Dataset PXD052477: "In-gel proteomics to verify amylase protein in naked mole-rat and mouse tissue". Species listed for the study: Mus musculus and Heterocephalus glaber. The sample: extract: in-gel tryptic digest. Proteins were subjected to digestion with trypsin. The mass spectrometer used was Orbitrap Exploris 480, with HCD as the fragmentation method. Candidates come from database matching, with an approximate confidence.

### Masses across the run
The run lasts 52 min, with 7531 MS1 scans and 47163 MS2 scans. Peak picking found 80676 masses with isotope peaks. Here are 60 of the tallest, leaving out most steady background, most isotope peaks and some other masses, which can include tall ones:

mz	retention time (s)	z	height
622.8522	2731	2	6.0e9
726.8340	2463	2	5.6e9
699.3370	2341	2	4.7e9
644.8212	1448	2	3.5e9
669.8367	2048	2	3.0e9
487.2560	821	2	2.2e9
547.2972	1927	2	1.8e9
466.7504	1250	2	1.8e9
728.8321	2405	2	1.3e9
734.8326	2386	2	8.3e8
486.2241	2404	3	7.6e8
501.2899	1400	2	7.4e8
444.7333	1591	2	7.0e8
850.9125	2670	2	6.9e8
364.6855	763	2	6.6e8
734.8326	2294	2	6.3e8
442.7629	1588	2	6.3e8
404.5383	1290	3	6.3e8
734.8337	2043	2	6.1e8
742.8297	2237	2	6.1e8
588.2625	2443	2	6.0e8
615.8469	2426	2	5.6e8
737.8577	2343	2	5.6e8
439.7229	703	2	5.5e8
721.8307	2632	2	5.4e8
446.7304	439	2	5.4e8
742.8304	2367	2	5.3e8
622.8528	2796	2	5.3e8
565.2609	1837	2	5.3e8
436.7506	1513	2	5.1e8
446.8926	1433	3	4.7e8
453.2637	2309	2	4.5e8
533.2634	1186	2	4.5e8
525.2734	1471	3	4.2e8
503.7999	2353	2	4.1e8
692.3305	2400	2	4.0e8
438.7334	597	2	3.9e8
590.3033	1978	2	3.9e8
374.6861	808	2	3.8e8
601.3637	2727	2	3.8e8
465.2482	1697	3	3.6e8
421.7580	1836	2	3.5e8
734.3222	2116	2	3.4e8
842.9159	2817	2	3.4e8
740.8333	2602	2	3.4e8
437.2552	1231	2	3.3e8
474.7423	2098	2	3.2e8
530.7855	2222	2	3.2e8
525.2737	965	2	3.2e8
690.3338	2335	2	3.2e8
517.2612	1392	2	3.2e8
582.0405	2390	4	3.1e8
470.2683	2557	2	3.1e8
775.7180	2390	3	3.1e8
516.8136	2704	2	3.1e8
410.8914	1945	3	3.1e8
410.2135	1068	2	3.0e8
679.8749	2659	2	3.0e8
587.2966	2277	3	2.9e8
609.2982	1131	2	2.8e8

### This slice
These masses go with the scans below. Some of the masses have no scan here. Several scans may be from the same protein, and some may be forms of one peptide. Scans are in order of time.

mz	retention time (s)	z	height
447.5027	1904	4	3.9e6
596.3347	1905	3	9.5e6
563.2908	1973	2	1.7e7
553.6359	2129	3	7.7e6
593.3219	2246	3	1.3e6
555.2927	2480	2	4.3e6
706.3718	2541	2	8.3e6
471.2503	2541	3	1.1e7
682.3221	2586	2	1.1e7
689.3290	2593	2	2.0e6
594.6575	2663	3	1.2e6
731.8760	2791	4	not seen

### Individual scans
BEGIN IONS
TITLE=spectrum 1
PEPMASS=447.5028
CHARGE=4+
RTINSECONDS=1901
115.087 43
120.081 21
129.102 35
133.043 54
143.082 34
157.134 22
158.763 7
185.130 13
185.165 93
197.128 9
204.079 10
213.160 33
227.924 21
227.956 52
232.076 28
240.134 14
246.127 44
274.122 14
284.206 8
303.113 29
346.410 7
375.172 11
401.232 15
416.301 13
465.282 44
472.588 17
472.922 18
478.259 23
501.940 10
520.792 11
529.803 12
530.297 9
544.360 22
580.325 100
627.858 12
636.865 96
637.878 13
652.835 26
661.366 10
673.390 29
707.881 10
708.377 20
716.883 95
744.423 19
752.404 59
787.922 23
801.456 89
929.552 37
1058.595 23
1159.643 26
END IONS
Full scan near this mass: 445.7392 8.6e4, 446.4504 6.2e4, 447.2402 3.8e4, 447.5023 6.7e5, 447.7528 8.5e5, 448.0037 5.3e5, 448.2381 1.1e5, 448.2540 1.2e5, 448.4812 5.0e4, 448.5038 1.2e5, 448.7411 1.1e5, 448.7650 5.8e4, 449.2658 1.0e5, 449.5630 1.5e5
Call: VLAAC(cam)LTEKGAEQLRK (prob. 0.99)
Source protein: 17-beta-hydroxysteroid dehydrogenase type 6 (HSD17B6, G5BB63, Heterocephalus glaber)
Identified fragments: 580.325 y10²⁺ | 636.865 y11²⁺ | 716.883 y12²⁺ | 185.165 a2 | 801.456 y7 | 752.404 y13²⁺ | 133.043 immonium C(cam) | 246.127 int(C(cam)L-CO) | 465.282 y8²⁺ | 115.087 int(AA-CO) | 929.552 y8 | 129.102 y1-H2O | 143.082 int(AA) | 213.160 b2 | 673.390 y5 | 303.113 int(AAC(cam)) | 232.076 int(AC(cam)) | 1159.643 y10 | 478.259 y12³⁺ | 787.922 y14²⁺ | 1058.595 y9 | 157.134 int(LA-CO) | 544.360 y4 | 708.377 y12-NH3²⁺ | 744.423 y6 | 401.232 y7²⁺ | 274.122 int(C(cam)L) | 185.130 int(LA) | 416.301 y3 | 529.803 y9²⁺ | 627.858 y11-H2O²⁺ | 375.172 int(C(cam)LT) | 520.792 y9-H2O²⁺ | 707.881 y12-H2O²⁺ | 501.940 y13³⁺ | 204.079 int(AC(cam)-CO)

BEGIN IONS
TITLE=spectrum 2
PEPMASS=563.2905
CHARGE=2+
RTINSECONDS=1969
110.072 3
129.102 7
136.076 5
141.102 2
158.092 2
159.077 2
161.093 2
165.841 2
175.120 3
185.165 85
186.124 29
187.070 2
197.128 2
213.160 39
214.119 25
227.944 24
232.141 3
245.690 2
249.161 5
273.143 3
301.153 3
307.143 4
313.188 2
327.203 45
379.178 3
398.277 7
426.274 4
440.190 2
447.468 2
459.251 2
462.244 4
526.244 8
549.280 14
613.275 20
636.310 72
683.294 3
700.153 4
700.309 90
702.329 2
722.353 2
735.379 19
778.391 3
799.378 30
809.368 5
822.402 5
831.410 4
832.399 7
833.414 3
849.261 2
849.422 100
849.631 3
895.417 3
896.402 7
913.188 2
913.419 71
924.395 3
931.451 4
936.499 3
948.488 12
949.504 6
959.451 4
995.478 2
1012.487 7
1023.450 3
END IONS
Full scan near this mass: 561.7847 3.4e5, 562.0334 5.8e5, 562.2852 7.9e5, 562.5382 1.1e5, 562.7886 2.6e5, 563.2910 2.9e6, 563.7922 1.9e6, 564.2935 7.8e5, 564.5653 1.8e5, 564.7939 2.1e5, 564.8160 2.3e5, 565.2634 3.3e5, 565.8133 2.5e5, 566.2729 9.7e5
Call: IVNVSSFM(ox)GR (prob. 0.99)
Source protein: 17-beta-hydroxysteroid dehydrogenase type 6 (HSD17B6, G5BB63, Heterocephalus glaber)
Identified fragments: 849.422 y8-CH4SO | 700.309 y6 | 185.165 a2 | 636.310 y6-CH4SO | 913.419 y8 | 327.203 b3 | 213.160 b2 | 799.378 y7 | 186.124 int(VN-CO) | 214.119 int(VN) | 613.275 y5 | 735.379 y7-CH4SO | 549.280 y5-CH4SO | 948.488 y9-CH4SO | 526.244 y4 | 896.402 y8-NH3 | 1012.487 y9 | 398.277 a4 | 426.274 b4 | 307.143 y5²⁺ | 462.244 y4-CH4SO | 175.120 y1 | 301.153 int(NVS) | 895.417 y8-H2O | 232.141 y2 | 379.178 y3 | 313.188 int(VNV) | 158.092 y1-NH3

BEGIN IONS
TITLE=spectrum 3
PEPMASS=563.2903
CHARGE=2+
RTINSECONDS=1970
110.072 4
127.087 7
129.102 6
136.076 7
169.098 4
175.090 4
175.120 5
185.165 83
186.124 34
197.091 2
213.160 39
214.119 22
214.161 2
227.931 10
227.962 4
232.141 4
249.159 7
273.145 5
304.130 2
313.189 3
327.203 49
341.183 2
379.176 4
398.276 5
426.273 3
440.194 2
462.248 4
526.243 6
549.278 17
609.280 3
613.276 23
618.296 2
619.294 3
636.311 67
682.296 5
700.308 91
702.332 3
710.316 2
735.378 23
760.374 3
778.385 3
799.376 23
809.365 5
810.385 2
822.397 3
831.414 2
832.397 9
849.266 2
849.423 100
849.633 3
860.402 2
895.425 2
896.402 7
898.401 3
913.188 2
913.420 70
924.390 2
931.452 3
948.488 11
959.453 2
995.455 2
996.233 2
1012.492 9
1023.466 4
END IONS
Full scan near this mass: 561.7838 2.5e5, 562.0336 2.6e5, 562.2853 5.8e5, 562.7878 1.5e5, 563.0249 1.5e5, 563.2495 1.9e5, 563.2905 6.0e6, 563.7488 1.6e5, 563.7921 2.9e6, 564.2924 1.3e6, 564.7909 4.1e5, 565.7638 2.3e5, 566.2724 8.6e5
Same precursor as scan 2 and at about the same time. The peaks in common include that scan's y2, y3, y4, y5, y6, y7, y8 and y9.
Call: IVNVSSFM(ox)GR (prob. 0.99)
Source protein: 17-beta-hydroxysteroid dehydrogenase type 6 (HSD17B6, G5BB63, Heterocephalus glaber)
Identified fragments: 849.423 y8-CH4SO | 700.308 y6 | 185.165 a2 | 913.420 y8 | 636.311 y6-CH4SO | 327.203 b3 | 213.160 b2 | 186.124 int(VN-CO) | 735.378 y7-CH4SO | 799.376 y7 | 613.276 y5 | 214.119 int(VN) | 549.278 y5-CH4SO | 948.488 y9-CH4SO | 1012.492 y9 | 896.402 y8-NH3 | 526.243 y4 | 175.120 y1 | 682.296 y6-H2O | 398.276 a4 | 232.141 y2 | 379.176 y3 | 462.248 y4-CH4SO | 426.273 b4 | 313.189 int(VNV) | 995.455 y9-NH3

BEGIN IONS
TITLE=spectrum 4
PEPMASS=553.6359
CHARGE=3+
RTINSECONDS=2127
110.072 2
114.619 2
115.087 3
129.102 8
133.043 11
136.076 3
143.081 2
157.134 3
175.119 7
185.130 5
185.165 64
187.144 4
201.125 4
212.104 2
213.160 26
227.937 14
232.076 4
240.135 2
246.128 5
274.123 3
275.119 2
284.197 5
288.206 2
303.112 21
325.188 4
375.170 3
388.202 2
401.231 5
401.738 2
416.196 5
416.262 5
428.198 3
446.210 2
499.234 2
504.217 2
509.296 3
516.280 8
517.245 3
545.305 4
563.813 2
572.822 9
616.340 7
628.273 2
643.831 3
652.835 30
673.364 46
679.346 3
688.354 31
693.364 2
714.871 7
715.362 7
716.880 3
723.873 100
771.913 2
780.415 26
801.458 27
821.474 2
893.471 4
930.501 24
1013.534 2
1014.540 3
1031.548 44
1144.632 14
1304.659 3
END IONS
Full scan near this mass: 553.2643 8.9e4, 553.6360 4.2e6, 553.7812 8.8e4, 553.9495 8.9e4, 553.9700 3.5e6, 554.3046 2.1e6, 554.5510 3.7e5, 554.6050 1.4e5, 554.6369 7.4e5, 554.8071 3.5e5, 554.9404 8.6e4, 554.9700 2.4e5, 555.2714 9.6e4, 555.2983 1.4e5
Relative to scan 1, this peptide measures about 128.10 Da lighter. Recurring here: that scan's b2. Shifted by that mass: scan 1's y3 to 288.206 (y2 here), y4 to 416.262 (y3 here), y5 to 545.305 (y4 here), y6 to 616.340 (y5 here), y7 to 673.364 (y6 here).
Call: VLAAC(cam)LTEKGAEQLR (prob. 0.99)
Source protein: 17-beta-hydroxysteroid dehydrogenase type 6 (HSD17B6, G5BB63, Heterocephalus glaber)
Identified fragments: 723.873 y13²⁺ | 185.165 a2 | 673.364 y6 | 1031.548 y9 | 688.354 y12²⁺ | 652.835 y11²⁺ | 801.458 y7 | 780.415 y14²⁺ | 213.160 b2 | 930.501 y8 | 303.112 int(AAC(cam)) | 1144.632 y10 | 133.043 immonium C(cam) | 572.822 y10²⁺ | 516.280 y9²⁺ | 715.362 y13-NH3²⁺ | 714.871 y13-H2O²⁺ | 175.119 y1 | 616.340 y5 | 401.231 y7²⁺ | 416.196 int(LAAC(cam)) | 185.130 int(LA) | 284.197 b3 | 246.128 int(C(cam)L-CO) | 416.262 y3 | 232.076 int(AC(cam)) | 545.305 y4 | 1304.659 y11 | 679.346 y12-H2O²⁺ | 375.170 int(C(cam)LT) | 274.123 int(C(cam)L) | 643.831 y11-H2O²⁺ | 1014.540 y9-H2O isotope | 157.134 int(LA-CO) | 115.087 int(AA-CO) | 143.081 int(AA) | 1013.534 y9-H2O | 563.813 y10-H2O²⁺ | 446.210 int(AC(cam)LT) | 288.206 y2

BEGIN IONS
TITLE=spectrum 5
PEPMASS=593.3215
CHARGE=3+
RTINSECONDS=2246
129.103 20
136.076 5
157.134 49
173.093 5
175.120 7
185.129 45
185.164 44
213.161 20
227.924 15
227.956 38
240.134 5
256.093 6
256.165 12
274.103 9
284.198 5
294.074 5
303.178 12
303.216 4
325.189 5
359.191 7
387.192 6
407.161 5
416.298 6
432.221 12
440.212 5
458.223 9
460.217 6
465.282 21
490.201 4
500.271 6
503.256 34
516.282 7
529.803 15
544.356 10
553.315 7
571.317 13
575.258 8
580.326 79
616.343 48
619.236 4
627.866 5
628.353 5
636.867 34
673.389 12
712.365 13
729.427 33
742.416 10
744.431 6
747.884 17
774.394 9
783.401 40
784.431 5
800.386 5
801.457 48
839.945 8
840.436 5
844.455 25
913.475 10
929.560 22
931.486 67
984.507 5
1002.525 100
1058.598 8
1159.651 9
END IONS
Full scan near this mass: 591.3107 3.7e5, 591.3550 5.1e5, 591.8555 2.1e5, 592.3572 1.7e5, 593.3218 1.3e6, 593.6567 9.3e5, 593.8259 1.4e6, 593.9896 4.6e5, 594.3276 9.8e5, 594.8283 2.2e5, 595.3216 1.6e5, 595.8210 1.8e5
Against scan 1, the neutral mass is about 9.04 Da lighter. The peaks in common include scan 1's y7, y8, y8²⁺, y9, y9²⁺, y10, y10²⁺ and y11²⁺. Shifted by that mass, divided by the ion's charge: that scan's y12²⁺ to 712.365, y13²⁺ to 747.884, y14²⁺ to 783.401.
Call: VLAAC(triox)LTEKGAEQLRK (prob. 0.90)
Source protein: 17-beta-hydroxysteroid dehydrogenase type 6 (HSD17B6, G5BB63, Heterocephalus glaber)
Identified fragments: 580.326 y10²⁺ | 157.134 int(LA-CO) | 801.457 y7 | 185.129 int(LA) | 185.164 a2 | 783.401 y14²⁺ | 636.867 y11²⁺ | 929.560 y8 | 465.282 y8²⁺ | 129.103 y1-H2O | 213.161 b2 | 747.884 y13²⁺ | 529.803 y9²⁺ | 712.365 y12²⁺ | 571.317 y10-H2O²⁺ | 673.389 y5 | 256.165 int(LAA) | 544.356 y4 | 774.394 y14-H2O²⁺ | 1159.651 y10 | 839.945 y15²⁺ | 1058.598 y9 | 359.191 int(TEK) | 416.298 y3 | 744.431 y6 | 294.074 int(AAC(triox)) | 784.431 y7-NH3 | 407.161 int(LAAC(triox)) | 284.198 b3 | 627.866 y11-H2O²⁺ | 628.353 y11-NH3²⁺ | 303.216 y2

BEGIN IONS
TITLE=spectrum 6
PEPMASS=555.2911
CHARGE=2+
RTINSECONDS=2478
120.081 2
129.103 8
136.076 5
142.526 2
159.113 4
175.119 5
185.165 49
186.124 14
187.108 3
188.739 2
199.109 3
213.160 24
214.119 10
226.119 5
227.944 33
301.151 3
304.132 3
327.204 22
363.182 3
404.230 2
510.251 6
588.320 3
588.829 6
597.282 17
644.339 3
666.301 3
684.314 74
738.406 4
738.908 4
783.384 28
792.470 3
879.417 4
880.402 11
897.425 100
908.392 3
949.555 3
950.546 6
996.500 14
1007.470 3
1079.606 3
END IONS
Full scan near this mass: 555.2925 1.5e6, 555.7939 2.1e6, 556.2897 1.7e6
Compared with scan 3, the neutral mass is about 16.00 Da lighter. The peaks in common include scan 3's b2, b3 and y1. Moved by the same mass: that scan's y3 to 363.182, y4 to 510.251, y5 to 597.282, y6 to 684.314, y7 to 783.384.
Call: IVNVSSFMGR (prob. 0.99)
Source protein: 17-beta-hydroxysteroid dehydrogenase type 6 (HSD17B6, G5BB63, Heterocephalus glaber)
Identified fragments: 897.425 y8 | 684.314 y6 | 185.165 a2 | 783.384 y7 | 213.160 b2 | 327.204 b3 | 597.282 y5 | 186.124 int(VN-CO) | 996.500 y9 | 880.402 y8-NH3 | 214.119 int(VN) | 510.251 y4 | 175.119 y1 | 879.417 y8-H2O | 159.113 int(VS-CO) | 666.301 y6-H2O | 363.182 y3 | 187.108 int(VS) | 301.151 int(NVS) | 120.081 immonium F

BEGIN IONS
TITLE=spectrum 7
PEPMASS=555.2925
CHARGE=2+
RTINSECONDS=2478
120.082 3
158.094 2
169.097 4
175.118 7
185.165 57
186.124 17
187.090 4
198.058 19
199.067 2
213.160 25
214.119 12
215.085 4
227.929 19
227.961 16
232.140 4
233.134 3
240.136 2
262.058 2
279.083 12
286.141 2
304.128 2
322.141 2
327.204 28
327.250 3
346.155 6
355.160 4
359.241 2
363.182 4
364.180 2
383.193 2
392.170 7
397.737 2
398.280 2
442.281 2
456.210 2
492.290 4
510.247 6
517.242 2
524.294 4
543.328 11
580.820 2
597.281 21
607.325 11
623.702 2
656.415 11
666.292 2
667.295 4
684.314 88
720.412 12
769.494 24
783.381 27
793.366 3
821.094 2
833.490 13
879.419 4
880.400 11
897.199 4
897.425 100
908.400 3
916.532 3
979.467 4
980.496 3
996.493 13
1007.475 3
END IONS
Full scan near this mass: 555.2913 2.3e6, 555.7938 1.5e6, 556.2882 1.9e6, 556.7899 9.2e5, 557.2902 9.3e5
Same precursor as scan 6 and at about the same time. The peaks in common include that scan's y1, y3, y4, y5, y6, y7, y8 and y9.
Call: IVNVSSFMGR (prob. 0.99)
Source protein: 17-beta-hydroxysteroid dehydrogenase type 6 (HSD17B6, G5BB63, Heterocephalus glaber)
Identified fragments: 897.425 y8 | 684.314 y6 | 185.165 a2 | 327.204 b3 | 783.381 y7 | 213.160 b2 | 597.281 y5 | 186.124 int(VN-CO) | 996.493 y9 | 214.119 int(VN) | 880.400 y8-NH3 | 175.118 y1 | 510.247 y4 | 346.155 y3-NH3 | 879.419 y8-H2O | 232.140 y2 | 979.467 y9-NH3 | 363.182 y3 | 120.082 immonium F | 304.128 int(SSF-H2O) | 322.141 int(SSF) | 383.193 y7-H2O²⁺ | 158.094 y1-NH3
Another precursor seems to contribute: MM(ox)LLTM(ox)IAR (2+), giving 279.083 b2 | 359.241 y3 | 392.170 b3 | 607.325 y5 | 720.412 y6 | 833.490 y7

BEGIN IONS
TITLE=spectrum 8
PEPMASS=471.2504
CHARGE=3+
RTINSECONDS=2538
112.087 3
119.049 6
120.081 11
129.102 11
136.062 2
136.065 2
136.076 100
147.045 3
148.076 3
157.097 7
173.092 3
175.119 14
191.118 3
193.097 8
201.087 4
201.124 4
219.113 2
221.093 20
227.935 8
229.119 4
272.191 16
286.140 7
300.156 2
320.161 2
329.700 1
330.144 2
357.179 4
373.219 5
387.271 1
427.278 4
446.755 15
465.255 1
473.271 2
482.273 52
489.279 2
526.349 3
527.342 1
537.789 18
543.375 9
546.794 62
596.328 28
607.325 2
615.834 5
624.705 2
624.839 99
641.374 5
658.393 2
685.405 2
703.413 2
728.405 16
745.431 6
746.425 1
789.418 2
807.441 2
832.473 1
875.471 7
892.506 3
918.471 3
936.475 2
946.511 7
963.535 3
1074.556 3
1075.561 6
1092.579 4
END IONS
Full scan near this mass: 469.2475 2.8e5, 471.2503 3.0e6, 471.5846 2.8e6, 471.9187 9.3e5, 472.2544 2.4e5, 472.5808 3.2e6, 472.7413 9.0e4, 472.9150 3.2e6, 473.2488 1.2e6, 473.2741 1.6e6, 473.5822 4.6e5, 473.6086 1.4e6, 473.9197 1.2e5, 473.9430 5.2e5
Call: YGVEAFSDVLRR (prob. 0.99)
Source protein: 17-beta-hydroxysteroid dehydrogenase type 6 (HSD17B6, G5BB63, Heterocephalus glaber)
Identified fragments: 136.076 immonium Y | 624.839 y11²⁺ | 546.794 y9²⁺ | 482.273 y8²⁺ | 596.328 y10²⁺ | 221.093 b2 | 537.789 y9-H2O²⁺ | 272.191 y4²⁺ | 728.405 y6-NH3 | 446.755 y7²⁺ | 175.119 y1 | 120.081 immonium F | 129.102 int(GV-CO) | 543.375 y4 | 193.097 a2 | 875.471 y7-NH3 | 946.511 y8-NH3 | 157.097 int(GV) | 286.140 int(GVE) | 745.431 y6 | 1075.561 y9-NH3 | 615.834 y11-H2O²⁺ | 641.374 y5-NH3 | 373.219 y6²⁺ | 357.179 int(GVEA) | 427.278 y3-NH3 | 1092.579 y9 | 229.119 int(VE) | 201.124 int(VE-CO) | 201.087 int(EA) | 526.349 y4-NH3 | 892.506 y7 | 191.118 int(AF-CO) | 112.087 immonium R-NH3 | 963.535 y8 | 173.092 int(EA-CO) | 473.271 y8-H2O²⁺ | 300.156 int(VEA) | 320.161 b3 | 219.113 int(AF) | 329.700 y5²⁺

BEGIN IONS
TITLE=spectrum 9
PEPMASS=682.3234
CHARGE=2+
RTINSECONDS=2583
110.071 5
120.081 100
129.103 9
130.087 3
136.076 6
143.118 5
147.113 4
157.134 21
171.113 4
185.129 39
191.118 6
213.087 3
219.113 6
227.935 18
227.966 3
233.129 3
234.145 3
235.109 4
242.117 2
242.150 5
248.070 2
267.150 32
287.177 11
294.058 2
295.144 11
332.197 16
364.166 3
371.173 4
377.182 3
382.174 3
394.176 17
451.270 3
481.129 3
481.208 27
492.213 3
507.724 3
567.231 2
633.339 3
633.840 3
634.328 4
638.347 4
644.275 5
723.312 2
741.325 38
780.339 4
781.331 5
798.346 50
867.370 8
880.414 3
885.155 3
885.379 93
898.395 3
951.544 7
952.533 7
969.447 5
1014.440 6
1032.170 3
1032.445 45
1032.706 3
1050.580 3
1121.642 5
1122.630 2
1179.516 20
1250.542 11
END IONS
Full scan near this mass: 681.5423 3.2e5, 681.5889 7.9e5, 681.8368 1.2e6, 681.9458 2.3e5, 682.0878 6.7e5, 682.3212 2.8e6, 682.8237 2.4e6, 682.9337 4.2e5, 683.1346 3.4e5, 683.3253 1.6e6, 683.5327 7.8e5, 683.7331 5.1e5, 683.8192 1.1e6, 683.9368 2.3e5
Call: LAFFSGPYSC(cam)SK (prob. 0.99)
Source protein: 17-beta-hydroxysteroid dehydrogenase type 6 (HSD17B6, G5BB63, Heterocephalus glaber)
Identified fragments: 120.081 immonium F | 885.379 y8 | 798.346 y7 | 1032.445 y9 | 185.129 b2 | 741.325 y6 | 267.150 int(FF-CO) | 481.208 y4 | 157.134 a2 | 1179.516 y10 | 394.176 y3 | 332.197 b3 | 295.144 int(FF) | 1250.542 y11 | 129.103 y1-H2O | 867.370 y8-H2O | 219.113 int(AF) | 191.118 int(AF-CO) | 1014.440 y9-H2O | 136.076 immonium Y | 644.275 y5 | 147.113 y1 | 235.109 int(FS) | 780.339 y7-H2O | 130.087 y1-NH3 | 234.145 y2 | 382.174 int(FFS) | 364.166 int(FFS-H2O) | 507.724 y9-H2O²⁺ | 723.312 y6-H2O | 248.070 int(SC(cam))

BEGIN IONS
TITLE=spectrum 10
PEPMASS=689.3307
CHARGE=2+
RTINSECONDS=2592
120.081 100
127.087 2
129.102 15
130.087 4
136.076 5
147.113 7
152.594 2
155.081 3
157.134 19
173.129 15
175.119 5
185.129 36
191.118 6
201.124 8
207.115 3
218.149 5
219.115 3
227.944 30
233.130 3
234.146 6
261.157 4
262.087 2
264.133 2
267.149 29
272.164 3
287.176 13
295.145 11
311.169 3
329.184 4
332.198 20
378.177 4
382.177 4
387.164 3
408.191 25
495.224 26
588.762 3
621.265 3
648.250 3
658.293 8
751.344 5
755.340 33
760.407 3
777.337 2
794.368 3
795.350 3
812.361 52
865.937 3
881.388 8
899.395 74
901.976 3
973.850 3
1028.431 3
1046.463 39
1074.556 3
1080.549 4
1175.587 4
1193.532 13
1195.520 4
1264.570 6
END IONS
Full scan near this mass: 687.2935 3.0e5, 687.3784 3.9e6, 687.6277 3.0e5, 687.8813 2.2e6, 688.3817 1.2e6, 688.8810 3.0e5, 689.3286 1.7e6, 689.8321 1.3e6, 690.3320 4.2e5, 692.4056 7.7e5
Compared with scan 9, the neutral mass is about 14.01 Da heavier. The peaks in common include scan 9's b2, b3, y1 and y2. Shifted by that mass: scan 9's y3 to 408.191, y4 to 495.224, y5 to 658.293, y6 to 755.340, y7 to 812.361.
Call: LAFFSGPYSC(pam)SK (prob. 0.90)
Source protein: 17-beta-hydroxysteroid dehydrogenase type 6 (HSD17B6, G5BB63, Heterocephalus glaber)
Identified fragments: 120.081 immonium F | 899.395 y8 | 812.361 y7 | 1046.463 y9 | 185.129 b2 | 755.340 y6 | 267.149 int(FF-CO) | 495.224 y4 | 408.191 y3 | 332.198 b3 | 157.134 a2 | 129.102 y1-H2O | 1193.532 y10 | 295.145 int(FF) | 881.388 y8-H2O | 658.293 y5 | 147.113 y1 | 1264.570 y11 | 191.118 int(AF-CO) | 234.146 y2 | 136.076 immonium Y | 378.177 y6²⁺ | 382.177 int(FFS) | 130.087 y1-NH3 | 155.081 int(GP) | 588.762 y10-NH3²⁺ | 219.115 int(AF) | 127.087 int(GP-CO) | 262.087 int(SC(pam))

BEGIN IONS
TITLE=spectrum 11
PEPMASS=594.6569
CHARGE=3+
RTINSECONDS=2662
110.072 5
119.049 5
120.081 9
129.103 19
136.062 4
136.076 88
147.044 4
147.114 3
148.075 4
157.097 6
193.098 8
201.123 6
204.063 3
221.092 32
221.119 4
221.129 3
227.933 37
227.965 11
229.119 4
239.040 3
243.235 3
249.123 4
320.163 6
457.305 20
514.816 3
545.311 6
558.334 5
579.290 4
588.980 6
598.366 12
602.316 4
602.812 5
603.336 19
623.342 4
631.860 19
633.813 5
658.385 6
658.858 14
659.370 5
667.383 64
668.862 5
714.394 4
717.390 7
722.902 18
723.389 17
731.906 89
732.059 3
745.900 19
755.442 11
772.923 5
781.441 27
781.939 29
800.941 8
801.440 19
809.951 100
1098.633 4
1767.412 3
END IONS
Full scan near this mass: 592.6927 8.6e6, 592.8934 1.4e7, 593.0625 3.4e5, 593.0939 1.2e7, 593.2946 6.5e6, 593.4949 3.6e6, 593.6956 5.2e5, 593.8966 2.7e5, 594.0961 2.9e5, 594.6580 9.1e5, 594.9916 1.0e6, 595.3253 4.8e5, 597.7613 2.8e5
Relative to scan 8, the neutral mass is about 370.22 Da heavier. The peaks in common include scan 8's b2 and b3. Shifted by that mass, divided by the ion's charge: scan 8's y4²⁺ to 457.305 (y7²⁺ here), y5²⁺ to 514.816 (y8²⁺ here), y6²⁺ to 558.334 (y9²⁺ here), y7²⁺ to 631.860 (y10²⁺ here), y8²⁺ to 667.383 (y11²⁺ here).
Call: YGVEAFSDVLRREIK (prob. 0.99)
Source protein: 17-beta-hydroxysteroid dehydrogenase type 6 (HSD17B6, G5BB63, Heterocephalus glaber)
Identified fragments: 809.951 y14²⁺ | 731.906 y12²⁺ | 136.076 immonium Y | 667.383 y11²⁺ | 221.092 b2 | 781.939 y13²⁺ isotope | 781.441 y13²⁺ | 457.305 y7²⁺ | 631.860 y10²⁺ | 801.440 y14-NH3²⁺ | 129.103 y1-H2O | 722.902 y12-H2O²⁺ | 723.389 y12-NH3²⁺ | 120.081 immonium F | 800.941 y14-H2O²⁺ | 193.098 a2 | 588.980 parent-NH3³⁺ | 658.385 y11-H2O²⁺ | 320.163 b3 | 157.097 int(GV) | 201.123 int(VE-CO) | 558.334 y9²⁺ | 772.923 y13-NH3²⁺ | 229.119 int(VE) | 623.342 y10-NH3²⁺ | 1098.633 y9-NH3 | 147.114 y1 | 514.816 y8²⁺

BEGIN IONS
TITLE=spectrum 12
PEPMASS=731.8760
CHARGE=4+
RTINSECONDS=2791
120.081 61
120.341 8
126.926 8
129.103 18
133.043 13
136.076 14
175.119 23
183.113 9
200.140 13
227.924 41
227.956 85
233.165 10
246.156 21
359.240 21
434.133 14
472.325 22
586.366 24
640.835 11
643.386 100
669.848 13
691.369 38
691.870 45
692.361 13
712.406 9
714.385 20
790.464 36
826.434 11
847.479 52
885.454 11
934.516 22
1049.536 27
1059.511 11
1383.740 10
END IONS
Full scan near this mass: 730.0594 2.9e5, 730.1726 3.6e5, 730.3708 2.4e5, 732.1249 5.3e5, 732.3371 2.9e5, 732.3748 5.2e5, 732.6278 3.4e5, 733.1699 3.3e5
Call: QVVSHLQDKYVFITGC(cam)DSGFGNLLAR (prob. 0.90)
Source protein: 17-beta-hydroxysteroid dehydrogenase type 6 (HSD17B6, G5BB63, Heterocephalus glaber) (or a close relative)
Identified fragments: 643.386 y6 | 120.081 immonium F | 847.479 y8 | 790.464 y7 | 1049.536 y10 | 586.366 y5 | 175.119 y1 | 934.516 y9 | 472.325 y4 | 246.156 y2 | 359.240 y3 | 136.076 immonium Y | 434.133 int(TGC(cam)D) | 133.043 immonium C(cam) | 200.140 a2 | 1059.511 b19-NH3²⁺ | 640.835 b11-NH3²⁺

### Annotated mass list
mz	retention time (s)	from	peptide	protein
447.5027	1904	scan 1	VLAAC(cam)LTEKGAEQLRK	HSD17B6
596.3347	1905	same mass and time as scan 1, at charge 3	VLAAC(cam)LTEKGAEQLRK	HSD17B6
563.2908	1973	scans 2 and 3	IVNVSSFM(ox)GR	HSD17B6
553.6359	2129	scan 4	VLAAC(cam)LTEKGAEQLR	HSD17B6
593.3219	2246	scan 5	VLAAC(triox)LTEKGAEQLRK	HSD17B6
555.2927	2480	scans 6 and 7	IVNVSSFMGR	HSD17B6
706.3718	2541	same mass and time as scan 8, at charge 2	YGVEAFSDVLRR	HSD17B6
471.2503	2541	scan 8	YGVEAFSDVLRR	HSD17B6
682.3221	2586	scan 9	LAFFSGPYSC(cam)SK	HSD17B6
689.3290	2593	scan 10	LAFFSGPYSC(pam)SK	HSD17B6
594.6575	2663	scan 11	YGVEAFSDVLRREIK	HSD17B6
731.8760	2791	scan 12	QVVSHLQDKYVFITGC(cam)DSGFGNLLAR	HSD17B6 (or a close relative)

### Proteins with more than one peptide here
- Scans 1, 2, 3, 4, 5, 6, 7, 8, 9, 10, 11 and 12: 7 peptides of 17-beta-hydroxysteroid dehydrogenase type 6 (HSD17B6, G5BB63, Heterocephalus glaber). These scans cover residues 22-47, 56-71 and 159-195 of its 317 residues. 1 of the peptides could also come from a close relative.